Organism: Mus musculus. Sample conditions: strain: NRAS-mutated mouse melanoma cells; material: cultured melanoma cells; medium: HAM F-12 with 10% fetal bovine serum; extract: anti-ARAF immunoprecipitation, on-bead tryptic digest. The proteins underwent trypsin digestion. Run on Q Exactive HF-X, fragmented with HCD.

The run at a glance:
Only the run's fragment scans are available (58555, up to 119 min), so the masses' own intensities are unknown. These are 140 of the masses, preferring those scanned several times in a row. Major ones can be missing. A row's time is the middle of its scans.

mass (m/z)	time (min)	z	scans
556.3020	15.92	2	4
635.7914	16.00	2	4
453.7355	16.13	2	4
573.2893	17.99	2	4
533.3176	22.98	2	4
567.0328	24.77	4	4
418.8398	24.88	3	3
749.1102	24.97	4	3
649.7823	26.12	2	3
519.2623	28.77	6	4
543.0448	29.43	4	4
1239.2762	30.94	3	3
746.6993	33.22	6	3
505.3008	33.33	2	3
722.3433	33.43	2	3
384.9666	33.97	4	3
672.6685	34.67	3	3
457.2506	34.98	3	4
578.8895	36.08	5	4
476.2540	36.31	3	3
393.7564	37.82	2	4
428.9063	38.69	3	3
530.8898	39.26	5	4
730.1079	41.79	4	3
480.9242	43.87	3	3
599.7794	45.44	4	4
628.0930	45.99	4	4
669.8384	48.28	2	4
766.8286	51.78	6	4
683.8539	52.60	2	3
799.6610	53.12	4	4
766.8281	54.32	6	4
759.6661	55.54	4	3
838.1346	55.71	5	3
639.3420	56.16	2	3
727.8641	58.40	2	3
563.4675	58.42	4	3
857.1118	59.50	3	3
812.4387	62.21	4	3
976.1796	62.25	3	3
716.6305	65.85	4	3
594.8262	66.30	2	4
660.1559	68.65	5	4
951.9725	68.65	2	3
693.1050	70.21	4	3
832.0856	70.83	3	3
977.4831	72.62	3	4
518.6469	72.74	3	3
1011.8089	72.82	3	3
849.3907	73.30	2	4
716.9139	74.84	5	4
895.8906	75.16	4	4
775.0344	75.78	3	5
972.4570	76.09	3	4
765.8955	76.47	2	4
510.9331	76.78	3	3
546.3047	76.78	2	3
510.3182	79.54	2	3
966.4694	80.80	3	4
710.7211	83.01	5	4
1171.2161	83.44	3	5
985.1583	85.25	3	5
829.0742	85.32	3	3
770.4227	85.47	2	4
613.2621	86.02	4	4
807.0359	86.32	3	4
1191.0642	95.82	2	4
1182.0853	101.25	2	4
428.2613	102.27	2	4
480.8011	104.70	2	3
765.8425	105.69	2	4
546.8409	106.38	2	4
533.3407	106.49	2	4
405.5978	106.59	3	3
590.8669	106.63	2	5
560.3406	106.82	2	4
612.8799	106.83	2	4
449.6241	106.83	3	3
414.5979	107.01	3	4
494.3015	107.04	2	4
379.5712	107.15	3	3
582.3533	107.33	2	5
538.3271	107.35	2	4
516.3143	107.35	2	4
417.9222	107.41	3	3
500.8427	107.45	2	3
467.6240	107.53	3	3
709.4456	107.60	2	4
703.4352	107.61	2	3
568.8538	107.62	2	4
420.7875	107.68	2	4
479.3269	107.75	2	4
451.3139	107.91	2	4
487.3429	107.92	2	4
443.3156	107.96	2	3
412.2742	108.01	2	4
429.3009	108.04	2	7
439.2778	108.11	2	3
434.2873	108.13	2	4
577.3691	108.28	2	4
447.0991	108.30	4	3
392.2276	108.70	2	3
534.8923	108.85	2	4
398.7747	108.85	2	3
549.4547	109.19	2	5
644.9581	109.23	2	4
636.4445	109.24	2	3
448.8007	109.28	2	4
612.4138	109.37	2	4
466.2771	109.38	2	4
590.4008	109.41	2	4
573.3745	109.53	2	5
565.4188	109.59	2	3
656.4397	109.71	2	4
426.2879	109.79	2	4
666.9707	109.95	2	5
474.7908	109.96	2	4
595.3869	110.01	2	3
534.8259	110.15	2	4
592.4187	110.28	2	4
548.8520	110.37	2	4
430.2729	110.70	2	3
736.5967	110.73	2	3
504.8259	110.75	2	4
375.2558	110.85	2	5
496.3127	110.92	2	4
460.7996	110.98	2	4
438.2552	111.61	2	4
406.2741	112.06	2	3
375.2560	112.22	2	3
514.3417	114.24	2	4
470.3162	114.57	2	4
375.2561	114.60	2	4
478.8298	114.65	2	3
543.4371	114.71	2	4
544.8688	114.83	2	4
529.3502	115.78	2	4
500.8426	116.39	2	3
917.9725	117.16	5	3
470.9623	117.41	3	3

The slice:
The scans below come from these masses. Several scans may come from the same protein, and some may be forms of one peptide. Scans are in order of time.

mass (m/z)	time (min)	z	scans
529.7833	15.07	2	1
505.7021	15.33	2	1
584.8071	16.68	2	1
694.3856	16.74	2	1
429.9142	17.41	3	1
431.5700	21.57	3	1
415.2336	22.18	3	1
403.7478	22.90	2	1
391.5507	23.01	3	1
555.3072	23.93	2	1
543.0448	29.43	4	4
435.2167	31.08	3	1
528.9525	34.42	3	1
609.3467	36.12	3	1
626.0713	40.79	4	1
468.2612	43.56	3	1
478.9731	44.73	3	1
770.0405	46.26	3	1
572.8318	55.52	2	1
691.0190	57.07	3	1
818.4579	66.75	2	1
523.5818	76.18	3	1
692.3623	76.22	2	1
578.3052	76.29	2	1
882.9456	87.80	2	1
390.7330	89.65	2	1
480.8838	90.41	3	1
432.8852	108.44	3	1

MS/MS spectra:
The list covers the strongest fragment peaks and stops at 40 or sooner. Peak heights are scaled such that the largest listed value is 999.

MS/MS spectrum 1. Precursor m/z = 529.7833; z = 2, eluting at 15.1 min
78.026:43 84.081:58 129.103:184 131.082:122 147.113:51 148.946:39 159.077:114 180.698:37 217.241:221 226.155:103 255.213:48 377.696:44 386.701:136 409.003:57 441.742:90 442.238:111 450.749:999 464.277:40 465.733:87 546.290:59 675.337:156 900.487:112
Interpreted peaks: 147.113 -> y1 +K | 675.337 -> y5 | 900.487 -> y7 +PK | 450.749 -> y7^2+ | 159.077 -> b2 +SA | 129.103 -> y1-H2O | 441.742 -> y7-H2O^2+ | 442.238 -> y7-NH3^2+ | 131.082 -> a2 | 226.155 -> int(PK) | 84.081 -> imm(K-NH3)
First choice: SAPKEQRDK (very high)
From: E3 ubiquitin-protein ligase BRE1B (Rnf40, Q3U319) (or a close relative)

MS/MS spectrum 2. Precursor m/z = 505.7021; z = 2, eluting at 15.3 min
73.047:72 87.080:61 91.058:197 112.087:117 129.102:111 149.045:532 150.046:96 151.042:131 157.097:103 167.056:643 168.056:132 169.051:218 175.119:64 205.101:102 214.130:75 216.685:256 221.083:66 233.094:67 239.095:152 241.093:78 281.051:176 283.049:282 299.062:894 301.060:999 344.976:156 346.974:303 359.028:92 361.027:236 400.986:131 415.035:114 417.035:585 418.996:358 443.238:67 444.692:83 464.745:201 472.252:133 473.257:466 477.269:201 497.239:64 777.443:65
Interpreted peaks: nothing assigned
First choice: none found

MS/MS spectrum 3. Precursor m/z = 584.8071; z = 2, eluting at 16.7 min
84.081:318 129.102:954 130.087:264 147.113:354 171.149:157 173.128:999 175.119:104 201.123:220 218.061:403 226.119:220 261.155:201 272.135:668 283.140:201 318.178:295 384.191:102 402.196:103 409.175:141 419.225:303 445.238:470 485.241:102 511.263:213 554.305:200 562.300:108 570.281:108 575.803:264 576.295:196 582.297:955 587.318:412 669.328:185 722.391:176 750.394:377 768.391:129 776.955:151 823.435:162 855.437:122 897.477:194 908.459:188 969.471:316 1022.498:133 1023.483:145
Interpreted peaks: 147.113 -> y1 +K | 261.155 -> y2 +N | 318.178 -> y3 +G | 419.225 -> y4 +T | 587.318 -> y6 +PA | 897.477 -> y10 | 272.135 -> b2 +RD | 511.263 -> b5 +PAA | 582.297 -> b6 +A | 750.394 -> b8 +PA | 908.459 -> b10 +TG | 1022.498 -> b11 +N | 129.102 -> y1-H2O | 130.087 -> y1-NH3 | 402.196 -> y4-NH3 | 283.140 -> b6-NH3^2+ | 554.305 -> a6 | 722.391 -> a8 | 575.803 -> precursor-H2O^2+ | 576.295 -> precursor-NH3^2+ | 84.081 -> imm(K-NH3)
First choice: RDPAAAPATGNK (very high)
From: 2-oxoglutarate dehydrogenase complex component E1 (Ogdh, Q60597)

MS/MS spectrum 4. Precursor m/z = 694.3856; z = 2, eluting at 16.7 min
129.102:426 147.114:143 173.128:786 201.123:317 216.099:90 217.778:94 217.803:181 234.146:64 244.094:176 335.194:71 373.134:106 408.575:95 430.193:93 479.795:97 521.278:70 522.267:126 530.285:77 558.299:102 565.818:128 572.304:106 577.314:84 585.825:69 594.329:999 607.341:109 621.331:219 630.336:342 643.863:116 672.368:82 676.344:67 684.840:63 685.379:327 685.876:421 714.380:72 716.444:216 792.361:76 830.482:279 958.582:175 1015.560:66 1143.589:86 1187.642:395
Interpreted peaks: 147.114 -> y1 +K | 716.444 -> y7 | 830.482 -> y8 +N | 958.582 -> y9 +K | 479.795 -> y9^2+ | 565.818 -> y11^2+ +GD | 1187.642 -> y12 +G | 594.329 -> y12^2+ | 643.863 -> y13^2+ +V | 201.123 -> b2 +TV | 430.193 -> b5 +GGD | 558.299 -> b6 +K | 522.267 -> b11^2+ | 621.331 -> b13^2+ +VV | 129.102 -> y1-H2O | 585.825 -> y12-NH3^2+ | 173.128 -> a2 | 685.379 -> precursor-H2O^2+ | 685.876 -> precursor-NH3^2+ | 216.099 -> int(GGT)
First choice: TVGGDKNGGTRVVK (very high)
From: Large ribosomal subunit protein eL6 (Rpl6, P47911)

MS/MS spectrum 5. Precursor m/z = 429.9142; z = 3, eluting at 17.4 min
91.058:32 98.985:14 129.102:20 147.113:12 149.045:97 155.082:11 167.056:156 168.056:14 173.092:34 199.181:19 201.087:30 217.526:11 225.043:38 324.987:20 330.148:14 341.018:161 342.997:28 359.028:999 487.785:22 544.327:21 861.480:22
Interpreted peaks: 147.113 -> y1 +K | 861.480 -> y8 | 487.785 -> y9^2+ +I | 544.327 -> y10^2+ +I | 201.087 -> b2 +AE | 129.102 -> y1-H2O | 173.092 -> a2
First choice: AEIIADKQSGKK (high)
From: Heterogeneous nuclear ribonucleoprotein A0 (Hnrnpa0, Q9CX86)

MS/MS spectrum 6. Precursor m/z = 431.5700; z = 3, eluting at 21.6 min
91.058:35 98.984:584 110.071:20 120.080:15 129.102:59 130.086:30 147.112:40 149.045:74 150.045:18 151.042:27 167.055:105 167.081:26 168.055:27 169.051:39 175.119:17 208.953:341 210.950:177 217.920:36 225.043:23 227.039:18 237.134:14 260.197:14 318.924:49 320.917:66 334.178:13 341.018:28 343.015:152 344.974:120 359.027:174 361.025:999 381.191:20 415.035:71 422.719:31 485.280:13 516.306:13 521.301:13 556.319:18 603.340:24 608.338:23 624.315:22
Interpreted peaks: 147.112 -> y1 +K | 260.197 -> y2 +L | 521.301 -> y4 +FN | 608.338 -> y5 +S | 556.319 -> b5 | 129.102 -> y1-H2O | 130.086 -> y1-NH3 | 334.178 -> b6-H2O^2+ | 120.080 -> imm(F)
First choice: AAREKESFNLK (high)
From: E3 ubiquitin-protein ligase BRE1B (Rnf40, Q3U319)

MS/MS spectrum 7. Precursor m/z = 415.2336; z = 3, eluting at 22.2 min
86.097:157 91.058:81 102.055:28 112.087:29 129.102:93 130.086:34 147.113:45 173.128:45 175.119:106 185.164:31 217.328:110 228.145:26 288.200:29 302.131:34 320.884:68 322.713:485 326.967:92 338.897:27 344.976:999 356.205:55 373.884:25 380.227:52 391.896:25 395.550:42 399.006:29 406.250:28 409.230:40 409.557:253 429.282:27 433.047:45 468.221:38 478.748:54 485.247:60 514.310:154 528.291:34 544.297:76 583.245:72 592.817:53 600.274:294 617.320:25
Interpreted peaks: 175.119 -> y1 +R | 288.200 -> y2 +L | 322.713 -> y5^2+ +ISR | 380.227 -> y6^2+ +D | 544.297 -> y9^2+ +AQE | 228.145 -> b2 +RA | 356.205 -> b3 +Q | 485.247 -> b4 +E | 600.274 -> b5 +D | 478.748 -> b8^2+ +ISR | 514.310 -> y4-NH3 | 468.221 -> b4-NH3 | 583.245 -> b5-NH3 | 409.230 -> precursor-H2O^3+ | 409.557 -> precursor-NH3^3+ | 86.097 -> imm(L/I) | 102.055 -> imm(E) | 112.087 -> imm(R-NH3)
First choice: RAQEDISRLR (very high)
From: E3 ubiquitin-protein ligase BRE1B (Rnf40, Q3U319) (or a close relative)

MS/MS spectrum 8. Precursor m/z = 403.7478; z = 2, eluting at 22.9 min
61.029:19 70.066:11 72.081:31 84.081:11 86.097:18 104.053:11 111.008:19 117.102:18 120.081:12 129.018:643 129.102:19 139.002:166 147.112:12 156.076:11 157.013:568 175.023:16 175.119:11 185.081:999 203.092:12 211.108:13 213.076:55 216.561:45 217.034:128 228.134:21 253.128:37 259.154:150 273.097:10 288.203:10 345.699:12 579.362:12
Interpreted peaks: 175.119 -> y1 +R | 288.203 -> y2 +L | 579.362 -> y5 +PPP | 228.134 -> b2 +LN | 211.108 -> b2-NH3 | 70.066 -> imm(P) | 86.097 -> imm(L/I)
First choice: LNPPPLR (high)
From: Predicted gene, OTTMUSG00000002038 (Gm11541, Q8C4D8)

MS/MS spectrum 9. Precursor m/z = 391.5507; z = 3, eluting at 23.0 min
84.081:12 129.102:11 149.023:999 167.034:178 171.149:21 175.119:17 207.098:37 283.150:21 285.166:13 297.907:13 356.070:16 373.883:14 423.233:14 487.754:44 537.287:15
Interpreted peaks: 175.119 -> y1 +R | 423.233 -> y7^2+ | 487.754 -> y8^2+ +E | 537.287 -> y9^2+ +V | 285.166 -> y2-H2O | 171.149 -> a2
First choice: VVEASDRLQR (high)
From: E3 ubiquitin-protein ligase BRE1B (Rnf40, Q3U319)

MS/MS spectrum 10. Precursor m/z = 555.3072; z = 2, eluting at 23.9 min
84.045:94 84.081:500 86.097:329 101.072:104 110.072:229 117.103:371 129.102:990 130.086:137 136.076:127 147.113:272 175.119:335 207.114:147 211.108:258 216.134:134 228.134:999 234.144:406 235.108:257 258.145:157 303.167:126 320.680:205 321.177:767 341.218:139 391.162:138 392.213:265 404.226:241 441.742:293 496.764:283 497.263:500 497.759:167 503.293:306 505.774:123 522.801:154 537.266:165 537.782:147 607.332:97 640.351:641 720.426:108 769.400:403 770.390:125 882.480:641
Interpreted peaks: 175.119 -> y1 +R | 404.226 -> y3 +QT | 503.293 -> y4 +V | 640.351 -> y5 +H | 320.680 -> y5^2+ | 769.400 -> y6 +E | 882.480 -> y7 +L | 441.742 -> y7^2+ | 505.774 -> y8^2+ +Q | 228.134 -> b2 +VQ | 341.218 -> b3 +L | 496.764 -> y8-H2O^2+ | 497.263 -> y8-NH3^2+ | 211.108 -> b2-NH3 | 84.045 -> imm(E-H2O) | 86.097 -> imm(L/I) | 101.072 -> imm(Q) | 110.072 -> imm(H)
First choice: VQLEHVQTR (very high)
From: E3 ubiquitin-protein ligase BRE1B (Rnf40, Q3U319)

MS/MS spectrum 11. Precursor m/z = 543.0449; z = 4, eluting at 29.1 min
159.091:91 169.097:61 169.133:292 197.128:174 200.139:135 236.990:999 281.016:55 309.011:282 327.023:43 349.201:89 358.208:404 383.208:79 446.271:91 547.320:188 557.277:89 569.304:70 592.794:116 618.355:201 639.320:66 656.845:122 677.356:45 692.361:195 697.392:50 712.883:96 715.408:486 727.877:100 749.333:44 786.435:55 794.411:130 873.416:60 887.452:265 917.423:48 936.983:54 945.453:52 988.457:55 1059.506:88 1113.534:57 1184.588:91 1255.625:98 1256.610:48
Interpreted peaks: 446.271 -> y4 | 547.320 -> y5 +T | 618.355 -> y6 +A | 715.408 -> y7 +P | 358.208 -> y7^2+ | 712.883 -> y15^2+ | 794.411 -> y16^2+ +Y | 887.452 -> y17^2+ +W | 936.983 -> y18^2+ +V | 200.139 -> b2 +AK | 656.845 -> b12^2+ | 692.361 -> b13^2+ +A | 727.877 -> b14^2+ +A | 697.392 -> y7-H2O | 349.201 -> y7-H2O^2+ | 169.097 -> int(PA) | 169.133 -> int(PV-CO) | 197.128 -> int(PV) | 383.208 -> int(PVW) | 569.304 -> int(PATGNK) | 159.091 -> imm(W)
First choice: AKPVWYAGRDPAAAPATGNKK (very high)
From: 2-oxoglutarate dehydrogenase complex component E1 (Ogdh, Q60597)

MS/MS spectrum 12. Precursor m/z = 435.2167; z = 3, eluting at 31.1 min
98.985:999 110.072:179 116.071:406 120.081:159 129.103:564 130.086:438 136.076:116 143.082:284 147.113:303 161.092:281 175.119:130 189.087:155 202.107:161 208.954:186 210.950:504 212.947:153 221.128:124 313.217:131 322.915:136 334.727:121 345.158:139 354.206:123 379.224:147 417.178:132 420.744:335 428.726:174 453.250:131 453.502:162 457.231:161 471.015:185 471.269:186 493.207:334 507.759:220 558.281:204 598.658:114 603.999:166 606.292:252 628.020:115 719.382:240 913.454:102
Interpreted peaks: 147.113 -> y1 +K | 189.087 -> y3^2+ +DD | 428.726 -> b7^2+ | 129.103 -> y1-H2O | 130.086 -> y1-NH3 | 354.206 -> b3-NH3
First choice: KELQDLEADDK (very low)
From: Ubiquitin carboxyl-terminal hydrolase 53 (Usp53, P15975), if the peptide is right

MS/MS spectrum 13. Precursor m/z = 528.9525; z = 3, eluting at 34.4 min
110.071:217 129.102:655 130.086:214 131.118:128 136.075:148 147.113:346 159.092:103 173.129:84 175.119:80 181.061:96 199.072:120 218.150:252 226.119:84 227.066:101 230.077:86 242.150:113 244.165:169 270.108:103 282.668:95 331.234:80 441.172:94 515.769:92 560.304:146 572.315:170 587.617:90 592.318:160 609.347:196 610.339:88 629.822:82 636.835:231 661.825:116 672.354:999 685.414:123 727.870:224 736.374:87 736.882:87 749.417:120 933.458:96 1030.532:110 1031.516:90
Interpreted peaks: 175.119 -> y1 +R | 1030.532 -> y9 | 515.769 -> y9^2+ | 572.315 -> y10^2+ +L | 636.835 -> y11^2+ +E | 672.354 -> y12^2+ +A | 242.150 -> b2 +LQ | 727.870 -> y13-NH3^2+
First choice: LQAELQGAVRTNER (high)
From: E3 ubiquitin-protein ligase BRE1B (Rnf40, Q3U319)

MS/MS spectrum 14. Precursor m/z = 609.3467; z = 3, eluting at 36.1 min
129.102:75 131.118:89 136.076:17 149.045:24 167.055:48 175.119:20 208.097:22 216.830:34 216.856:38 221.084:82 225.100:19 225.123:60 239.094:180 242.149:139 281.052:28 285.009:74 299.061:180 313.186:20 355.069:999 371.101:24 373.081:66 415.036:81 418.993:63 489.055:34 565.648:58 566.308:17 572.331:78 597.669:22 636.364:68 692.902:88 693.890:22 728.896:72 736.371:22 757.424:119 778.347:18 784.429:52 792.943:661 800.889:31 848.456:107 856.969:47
Compared with scan 13, this peptide measures about 241.18 Da heavier. Shared peaks include scan 13's b2. Shifted by that mass, divided by the ion's charge: scan 13's y9^2+ to 636.364 (y11^2+ here), y10^2+ to 692.902 (y12^2+ here), y11^2+ to 757.424 (y13^2+ here), y12^2+ to 792.943 (y14^2+ here).
Interpreted peaks: 572.331 -> y10^2+ | 636.364 -> y11^2+ +Q | 692.902 -> y12^2+ +L | 757.424 -> y13^2+ +E | 792.943 -> y14^2+ +A | 856.969 -> y15^2+ +Q | 242.149 -> b2 +LQ | 313.186 -> b3 +A | 129.102 -> y1-H2O | 784.429 -> y14-NH3^2+ | 848.456 -> y15-NH3^2+ | 225.123 -> b2-NH3
First choice: LQAELQGAVRTNERLK (high)
From: E3 ubiquitin-protein ligase BRE1B (Rnf40, Q3U319)

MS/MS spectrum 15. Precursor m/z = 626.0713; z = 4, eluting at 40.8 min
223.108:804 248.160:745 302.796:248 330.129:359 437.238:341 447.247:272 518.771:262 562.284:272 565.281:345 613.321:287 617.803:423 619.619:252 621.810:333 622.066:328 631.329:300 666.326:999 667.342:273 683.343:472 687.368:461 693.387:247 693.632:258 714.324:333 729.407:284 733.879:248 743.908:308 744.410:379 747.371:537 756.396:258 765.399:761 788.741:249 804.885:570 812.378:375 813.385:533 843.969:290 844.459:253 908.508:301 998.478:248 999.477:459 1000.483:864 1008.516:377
Interpreted peaks: 248.160 -> y2 +TK | 565.281 -> y5 +STE | 666.326 -> y6 +T | 765.399 -> y7 +V | 447.247 -> y8^2+ +K | 1008.516 -> y9 +D | 788.741 -> y20^3+ | 437.238 -> b7^2+ | 518.771 -> b8^2+ +Y | 562.284 -> b9^2+ +S | 683.343 -> b11^2+ +EL | 747.371 -> b12^2+ +Q | 804.885 -> b13^2+ +D | 613.321 -> b5-H2O | 617.803 -> b10-H2O^2+ | 621.810 -> precursor-NH3^4+ | 622.066 -> precursor-NH3^4+ isotope
First choice: HHRISLEYSELQDKVTSTETK (very high)
From: E3 ubiquitin-protein ligase BRE1B (Rnf40, Q3U319)

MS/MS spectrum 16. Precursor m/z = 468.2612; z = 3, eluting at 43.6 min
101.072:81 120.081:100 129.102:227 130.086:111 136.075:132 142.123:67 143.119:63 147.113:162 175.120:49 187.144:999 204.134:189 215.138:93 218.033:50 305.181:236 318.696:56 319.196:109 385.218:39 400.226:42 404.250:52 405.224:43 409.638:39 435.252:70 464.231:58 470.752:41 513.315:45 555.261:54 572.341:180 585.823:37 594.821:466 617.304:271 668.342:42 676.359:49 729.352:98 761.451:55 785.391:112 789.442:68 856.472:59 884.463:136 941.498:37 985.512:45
Interpreted peaks: 147.113 -> y1 +K | 204.134 -> y2 +G | 305.181 -> y3 +T | 404.250 -> y4 +V | 572.341 -> y6 +PA | 594.821 -> y11^2+ | 215.138 -> b2 +TI | 129.102 -> y1-H2O | 130.086 -> y1-NH3 | 187.144 -> a2 | 405.224 -> int(TFR) | 120.081 -> imm(F)
First choice: TITFRPDPAVTGK (very high)
From: Proline and serine-rich protein 2 (Proser2, Q8C5R2)

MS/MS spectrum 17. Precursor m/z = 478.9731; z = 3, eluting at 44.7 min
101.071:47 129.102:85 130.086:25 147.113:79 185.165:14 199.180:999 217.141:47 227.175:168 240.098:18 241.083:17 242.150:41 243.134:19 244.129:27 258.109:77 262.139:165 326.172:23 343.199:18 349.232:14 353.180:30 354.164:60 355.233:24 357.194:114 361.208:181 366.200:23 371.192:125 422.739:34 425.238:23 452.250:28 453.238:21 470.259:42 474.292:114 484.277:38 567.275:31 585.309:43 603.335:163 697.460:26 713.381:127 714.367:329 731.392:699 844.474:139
Interpreted peaks: 147.113 -> y1 +K | 697.460 -> y6 | 349.232 -> y6^2+ | 244.129 -> b2 +KD | 129.102 -> y1-H2O | 130.086 -> y1-NH3 | 101.071 -> imm(Q)
First choice: KDPAVKVPLVLQK (high)
From: Rho GTPase-activating protein 28 (Arhgap28, Q8BN58)

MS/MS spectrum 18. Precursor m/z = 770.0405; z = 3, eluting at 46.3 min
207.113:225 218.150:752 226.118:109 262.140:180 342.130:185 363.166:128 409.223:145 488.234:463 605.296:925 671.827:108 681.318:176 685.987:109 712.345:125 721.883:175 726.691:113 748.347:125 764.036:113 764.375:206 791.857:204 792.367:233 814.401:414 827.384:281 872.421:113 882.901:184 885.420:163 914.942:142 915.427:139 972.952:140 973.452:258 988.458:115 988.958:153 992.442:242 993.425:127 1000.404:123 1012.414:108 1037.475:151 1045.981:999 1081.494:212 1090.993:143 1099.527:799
Interpreted peaks: 218.150 -> y2 +AK | 681.318 -> y6 | 605.296 -> y11^2+ | 712.345 -> y13^2+ +VD | 885.420 -> b7 | 1099.527 -> b9 +VD | 671.827 -> b11^2+ +SR | 814.401 -> b14^2+ +VAD | 914.942 -> b16^2+ +NS | 988.458 -> b17^2+ +F | 1045.981 -> b18^2+ +D | 1081.494 -> b19^2+ +A | 1037.475 -> b18-NH3^2+ | 764.036 -> precursor-H2O^3+ | 764.375 -> precursor-NH3^3+ | 988.958 -> b17^2+ isotope
First choice: VREEEIEVDSRVADNSFDAK (high)
From: Nucleolar and coiled-body phosphoprotein 1 (Nolc1, E9Q5C9)

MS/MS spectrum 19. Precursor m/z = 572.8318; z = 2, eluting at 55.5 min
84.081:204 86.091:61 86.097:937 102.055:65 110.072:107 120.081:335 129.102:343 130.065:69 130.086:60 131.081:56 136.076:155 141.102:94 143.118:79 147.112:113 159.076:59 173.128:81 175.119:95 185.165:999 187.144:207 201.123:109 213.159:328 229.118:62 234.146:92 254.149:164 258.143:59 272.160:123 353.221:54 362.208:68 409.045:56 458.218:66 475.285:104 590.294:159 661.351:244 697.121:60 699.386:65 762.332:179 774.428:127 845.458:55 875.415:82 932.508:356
Interpreted peaks: 147.112 -> y1 +K | 234.146 -> y2 +S | 362.208 -> y3 +Q | 475.285 -> y4 +L | 661.351 -> y6 +AD | 774.428 -> y7 +L | 845.458 -> y8 +A | 932.508 -> y9 +S | 213.159 -> b2 +VI | 129.102 -> y1-H2O | 130.086 -> y1-NH3 | 353.221 -> b4-H2O | 185.165 -> a2 | 131.081 -> int(SA-CO) | 159.076 -> int(SA) | 173.128 -> int(IS-CO) | 201.123 -> int(IS) | 229.118 -> int(DL) | 254.149 -> int(ISA-H2O) | 272.160 -> int(ISA) | 84.081 -> imm(K-NH3) | 86.097 -> imm(L/I)
First choice: VISALADLQSK (very high)
From: Kinesin-like protein KIF1C (Kif1c, O35071)

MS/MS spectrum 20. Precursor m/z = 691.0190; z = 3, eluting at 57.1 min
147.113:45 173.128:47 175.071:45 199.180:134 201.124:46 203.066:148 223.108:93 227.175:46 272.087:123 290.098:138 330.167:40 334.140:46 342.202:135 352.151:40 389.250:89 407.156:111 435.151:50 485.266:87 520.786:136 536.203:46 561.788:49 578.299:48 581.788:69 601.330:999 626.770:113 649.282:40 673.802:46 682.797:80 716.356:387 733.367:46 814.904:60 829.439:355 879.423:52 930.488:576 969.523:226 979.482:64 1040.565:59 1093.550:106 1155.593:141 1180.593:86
Interpreted peaks: 147.113 -> y1 +K | 733.367 -> y13^2+ | 814.904 -> y14^2+ +Y | 879.423 -> y15^2+ +E | 979.482 -> y17^2+ +SL | 201.124 -> b2 +IS | 173.128 -> a2
First choice: ISLEYSELQDKVTSTETK (high)
From: E3 ubiquitin-protein ligase BRE1B (Rnf40, Q3U319)
Further peaks fit a co-eluting peptide: SDSYTLDPDTLR (2+, m/z 691.83): 203.066 -> b2 | 290.098 -> b3 | 389.250 -> y3 | 601.330 -> y5 | 716.356 -> y6 | 829.439 -> y7 | 930.488 -> y8 | 1093.550 -> y9

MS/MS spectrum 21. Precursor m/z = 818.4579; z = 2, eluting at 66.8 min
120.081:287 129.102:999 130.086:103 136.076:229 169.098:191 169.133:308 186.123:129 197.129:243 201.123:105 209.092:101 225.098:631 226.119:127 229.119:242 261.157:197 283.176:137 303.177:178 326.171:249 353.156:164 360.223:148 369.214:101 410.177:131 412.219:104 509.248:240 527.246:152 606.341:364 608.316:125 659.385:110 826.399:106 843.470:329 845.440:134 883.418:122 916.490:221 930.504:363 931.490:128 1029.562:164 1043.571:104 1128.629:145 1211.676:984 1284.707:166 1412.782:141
Interpreted peaks: 843.470 -> y9 | 930.504 -> y10 +S | 1211.676 -> y13 +PAI | 606.341 -> y13^2+ | 229.119 -> b2 +VE | 326.171 -> b3 +P | 201.123 -> a2 | 369.214 -> int(PAIS)
First choice: VEPVPAISPATLGAASR (high)
From: Forkhead box protein K2 (Foxk2, Q3UCQ1)
Further peaks fit a co-eluting peptide: SHQGVVIAADWLVGGK (2+, m/z 818.94): 225.098 -> b2 | 261.157 -> y3 | 353.156 -> b3 | 360.223 -> y4 | 410.177 -> b4 | 509.248 -> b5 | 608.316 -> b6 | 659.385 -> y6 | 916.490 -> y9

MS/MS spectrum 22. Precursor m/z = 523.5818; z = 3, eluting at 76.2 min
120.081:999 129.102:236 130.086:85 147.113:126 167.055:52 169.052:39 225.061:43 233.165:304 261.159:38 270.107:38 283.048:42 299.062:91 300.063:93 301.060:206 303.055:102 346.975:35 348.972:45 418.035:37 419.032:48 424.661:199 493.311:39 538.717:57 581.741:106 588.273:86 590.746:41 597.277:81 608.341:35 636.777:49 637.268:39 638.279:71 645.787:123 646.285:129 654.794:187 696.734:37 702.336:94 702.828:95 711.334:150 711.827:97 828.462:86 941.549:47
Interpreted peaks: 147.113 -> y1 +K | 493.311 -> y4 +AFK | 608.341 -> y5 +D | 597.277 -> y10^2+ | 654.794 -> y11^2+ +D | 711.334 -> y12^2+ +L | 261.159 -> b2 +FL | 711.827 -> b12^2+ | 129.102 -> y1-H2O | 130.086 -> y1-NH3 | 588.273 -> y10-H2O^2+ | 645.787 -> y11-H2O^2+ | 646.285 -> y11-NH3^2+ | 702.336 -> y12-H2O^2+ | 702.828 -> y12-NH3^2+ | 233.165 -> a2 | 120.081 -> imm(F)
First choice: FLDTAFDLDAFKK with a calcium ion in place of two protons (+37.947 Da) (unlocalised) (high)
From: 2-oxoglutarate dehydrogenase complex component E1 (Ogdh, Q60597)

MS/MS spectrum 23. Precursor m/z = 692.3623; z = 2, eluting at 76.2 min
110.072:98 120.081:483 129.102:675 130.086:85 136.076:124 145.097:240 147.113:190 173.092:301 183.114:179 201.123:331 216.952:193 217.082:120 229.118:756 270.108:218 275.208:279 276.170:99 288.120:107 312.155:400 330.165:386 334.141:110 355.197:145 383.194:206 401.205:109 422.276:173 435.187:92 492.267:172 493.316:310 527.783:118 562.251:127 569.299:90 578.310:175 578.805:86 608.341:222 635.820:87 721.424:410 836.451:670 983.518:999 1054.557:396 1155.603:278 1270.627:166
Relative to scan 22, the neutral mass is about 185.01 Da lighter. The peaks in common include that scan's y1, y4 and y5.
Interpreted peaks: 147.113 -> y1 +K | 275.208 -> y2 +K | 422.276 -> y3 +F | 493.316 -> y4 +A | 608.341 -> y5 +D | 721.424 -> y6 +L | 836.451 -> y7 +D | 983.518 -> y8 +F | 492.267 -> y8^2+ | 1054.557 -> y9 +A | 527.783 -> y9^2+ | 1155.603 -> y10 +T | 578.310 -> y10^2+ | 1270.627 -> y11 +D | 635.820 -> y11^2+ | 229.118 -> b2 +LD | 330.165 -> b3 +T | 401.205 -> b4 +A | 129.102 -> y1-H2O | 130.086 -> y1-NH3 | 569.299 -> y10-H2O^2+ | 312.155 -> b3-H2O | 383.194 -> b4-H2O | 201.123 -> a2 | 145.097 -> int(TA-CO) | 173.092 -> int(TA) | 217.082 -> int(DT) | 270.108 -> int(DTA-H2O) | 276.170 -> int(FK) | 288.120 -> int(DTA) | 334.141 -> int(AFD) | 435.187 -> int(DTAF) | 120.081 -> imm(F)
First choice: LDTAFDLDAFKK (very high)
From: 2-oxoglutarate dehydrogenase complex component E1 (Ogdh, Q60597)

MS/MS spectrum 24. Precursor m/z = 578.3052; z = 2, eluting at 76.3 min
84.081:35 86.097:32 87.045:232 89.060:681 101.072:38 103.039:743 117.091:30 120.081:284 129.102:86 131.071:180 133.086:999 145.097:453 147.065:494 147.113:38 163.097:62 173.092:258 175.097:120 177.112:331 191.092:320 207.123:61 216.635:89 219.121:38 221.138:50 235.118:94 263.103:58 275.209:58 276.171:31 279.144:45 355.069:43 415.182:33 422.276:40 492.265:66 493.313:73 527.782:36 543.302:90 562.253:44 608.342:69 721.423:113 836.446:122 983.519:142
Against scan 23, this peptide measures about 228.11 Da lighter. Shared peaks include that scan's y3, y4, y5, y6, y7, y8, y8^2+ and y9^2+. Shifted by that mass: that scan's b4 to 173.092 (b2 here).
Interpreted peaks: 147.113 -> y1 +K | 275.209 -> y2 +K | 422.276 -> y3 +F | 493.313 -> y4 +A | 608.342 -> y5 +D | 721.423 -> y6 +L | 836.446 -> y7 +D | 983.519 -> y8 +F | 492.265 -> y8^2+ | 527.782 -> y9^2+ +A | 173.092 -> b2 +TA | 129.102 -> y1-H2O | 145.097 -> a2 | 415.182 -> int(DLDA) | 84.081 -> imm(K-NH3) | 86.097 -> imm(L/I) | 120.081 -> imm(F)
First choice: TAFDLDAFKK (very high)
From: 2-oxoglutarate dehydrogenase complex component E1 (Ogdh, Q60597)

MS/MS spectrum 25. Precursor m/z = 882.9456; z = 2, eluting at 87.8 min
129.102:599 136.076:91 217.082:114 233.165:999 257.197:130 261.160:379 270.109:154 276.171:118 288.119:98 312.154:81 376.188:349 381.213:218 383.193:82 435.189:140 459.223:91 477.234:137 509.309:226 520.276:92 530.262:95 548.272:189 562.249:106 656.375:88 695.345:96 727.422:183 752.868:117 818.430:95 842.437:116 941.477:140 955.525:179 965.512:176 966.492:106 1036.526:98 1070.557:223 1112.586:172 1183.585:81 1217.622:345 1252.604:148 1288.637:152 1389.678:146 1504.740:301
Interpreted peaks: 381.213 -> y3 +KFS | 509.309 -> y4 +K | 656.375 -> y5 +F | 727.422 -> y6 +A | 842.437 -> y7 +D | 955.525 -> y8 +L | 1070.557 -> y9 +D | 1217.622 -> y10 +F | 1288.637 -> y11 +A | 1504.740 -> y13 +DT | 752.868 -> y13^2+ | 261.160 -> b2 +FL | 376.188 -> b3 +D | 477.234 -> b4 +T | 548.272 -> b5 +A | 695.345 -> b6 +F | 459.223 -> b4-H2O | 530.262 -> b5-H2O | 233.165 -> a2 | 520.276 -> a5 | 217.082 -> int(DT) | 257.197 -> int(KK) | 270.109 -> int(DTA-H2O) | 276.171 -> int(FK) | 288.119 -> int(DTA) | 435.189 -> int(DTAF)
First choice: FLDTAFDLDAFKKFS (very high)
From: 2-oxoglutarate dehydrogenase complex component E1 (Ogdh, Q60597)

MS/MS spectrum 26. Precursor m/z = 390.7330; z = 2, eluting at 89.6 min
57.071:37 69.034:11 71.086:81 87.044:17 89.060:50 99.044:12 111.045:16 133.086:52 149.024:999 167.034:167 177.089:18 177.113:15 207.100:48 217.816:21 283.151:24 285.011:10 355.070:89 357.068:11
Interpreted peaks: nothing assigned
First choice: none found

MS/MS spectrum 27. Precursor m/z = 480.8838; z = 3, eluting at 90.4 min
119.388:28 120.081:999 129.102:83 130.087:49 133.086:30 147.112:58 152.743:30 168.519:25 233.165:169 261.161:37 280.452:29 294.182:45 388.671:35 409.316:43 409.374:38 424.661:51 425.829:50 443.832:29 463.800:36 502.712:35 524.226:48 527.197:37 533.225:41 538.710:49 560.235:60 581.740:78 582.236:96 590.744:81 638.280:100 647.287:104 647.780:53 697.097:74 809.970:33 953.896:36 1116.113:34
Interpreted peaks: 147.112 -> y1 +K | 294.182 -> y2 +F | 533.225 -> y9^2+ | 590.744 -> y10^2+ +D | 647.287 -> y11^2+ +L | 261.161 -> b2 +FL | 129.102 -> y1-H2O | 130.087 -> y1-NH3 | 524.226 -> y9-H2O^2+ | 581.740 -> y10-H2O^2+ | 582.236 -> y10-NH3^2+ | 638.280 -> y11-H2O^2+ | 233.165 -> a2 | 120.081 -> imm(F)
First choice: FLDTAFDLDAFK, carrying a calcium ion in place of two protons (+37.947 Da) at an undetermined site (low)
From: 2-oxoglutarate dehydrogenase complex component E1 (Ogdh, Q60597), if the peptide is right

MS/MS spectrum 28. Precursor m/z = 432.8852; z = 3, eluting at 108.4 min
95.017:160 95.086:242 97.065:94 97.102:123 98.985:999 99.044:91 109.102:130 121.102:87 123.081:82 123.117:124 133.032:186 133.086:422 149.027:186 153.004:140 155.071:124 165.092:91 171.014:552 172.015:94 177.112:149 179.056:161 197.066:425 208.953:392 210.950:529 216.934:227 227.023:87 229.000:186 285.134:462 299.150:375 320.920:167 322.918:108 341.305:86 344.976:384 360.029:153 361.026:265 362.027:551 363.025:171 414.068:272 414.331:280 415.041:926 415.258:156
Interpreted peaks: nothing assigned
First choice: none found

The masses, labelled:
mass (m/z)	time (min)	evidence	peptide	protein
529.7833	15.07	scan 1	SAPKEQRDK	Rnf40 (or a close relative)
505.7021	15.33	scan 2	unknown	-
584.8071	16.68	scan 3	RDPAAAPATGNK	Ogdh
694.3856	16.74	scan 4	TVGGDKNGGTRVVK	Rpl6
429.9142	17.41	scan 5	AEIIADKQSGKK	Hnrnpa0
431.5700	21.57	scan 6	AAREKESFNLK	Rnf40
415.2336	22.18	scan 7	RAQEDISRLR	Rnf40 (or a close relative)
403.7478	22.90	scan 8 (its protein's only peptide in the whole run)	LNPPPLR	Predicted gene, OTTMUSG00000002038 (Q8C4D8) (rests on one peptide)
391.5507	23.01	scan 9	VVEASDRLQR	Rnf40
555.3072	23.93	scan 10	VQLEHVQTR	Rnf40
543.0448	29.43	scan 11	AKPVWYAGRDPAAAPATGNKK	Ogdh
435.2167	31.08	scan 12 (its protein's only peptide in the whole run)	KELQDLEADDK (only a guess)	Usp53, if the peptide is right (rests on one peptide)
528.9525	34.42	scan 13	LQAELQGAVRTNER	Rnf40
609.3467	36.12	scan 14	LQAELQGAVRTNERLK	Rnf40
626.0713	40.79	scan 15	HHRISLEYSELQDKVTSTETK	Rnf40
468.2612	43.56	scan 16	TITFRPDPAVTGK	Proser2
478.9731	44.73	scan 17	KDPAVKVPLVLQK	Arhgap28
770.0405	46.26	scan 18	VREEEIEVDSRVADNSFDAK	Nolc1
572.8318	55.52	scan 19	VISALADLQSK	Kif1c
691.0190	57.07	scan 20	ISLEYSELQDKVTSTETK	Rnf40
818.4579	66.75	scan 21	VEPVPAISPATLGAASR	Foxk2
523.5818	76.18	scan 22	FLDTAFDLDAFKK plus a calcium ion in place of two protons (+37.947 Da), site not determined	Ogdh
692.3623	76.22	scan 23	LDTAFDLDAFKK	Ogdh
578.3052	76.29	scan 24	TAFDLDAFKK	Ogdh
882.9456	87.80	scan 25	FLDTAFDLDAFKKFS	Ogdh
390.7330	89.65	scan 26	unknown	-
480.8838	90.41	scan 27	FLDTAFDLDAFK + a calcium ion in place of two protons (+37.947 Da) (site open) (only a guess)	Ogdh, if the peptide is right
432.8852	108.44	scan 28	unknown	-

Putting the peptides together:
- Scans 1, 6, 7, 9, 10, 13, 14, 15 and 20: 9 peptides of E3 ubiquitin-protein ligase BRE1B (Rnf40, Q3U319). These scans cover residues 195-204, 251-271, 356-371, 678-686, 875-883 and 896-916 of its 1001 residues. 2 of the peptides could also come from a close relative.
- Scans 3, 11, 22, 23, 24 and 25: 6 peptides of 2-oxoglutarate dehydrogenase complex component E1 (Ogdh, Q60597). These scans cover residues 980-1000 and 1009-1023 of its 1023 residues. Scan 27 may belong here too.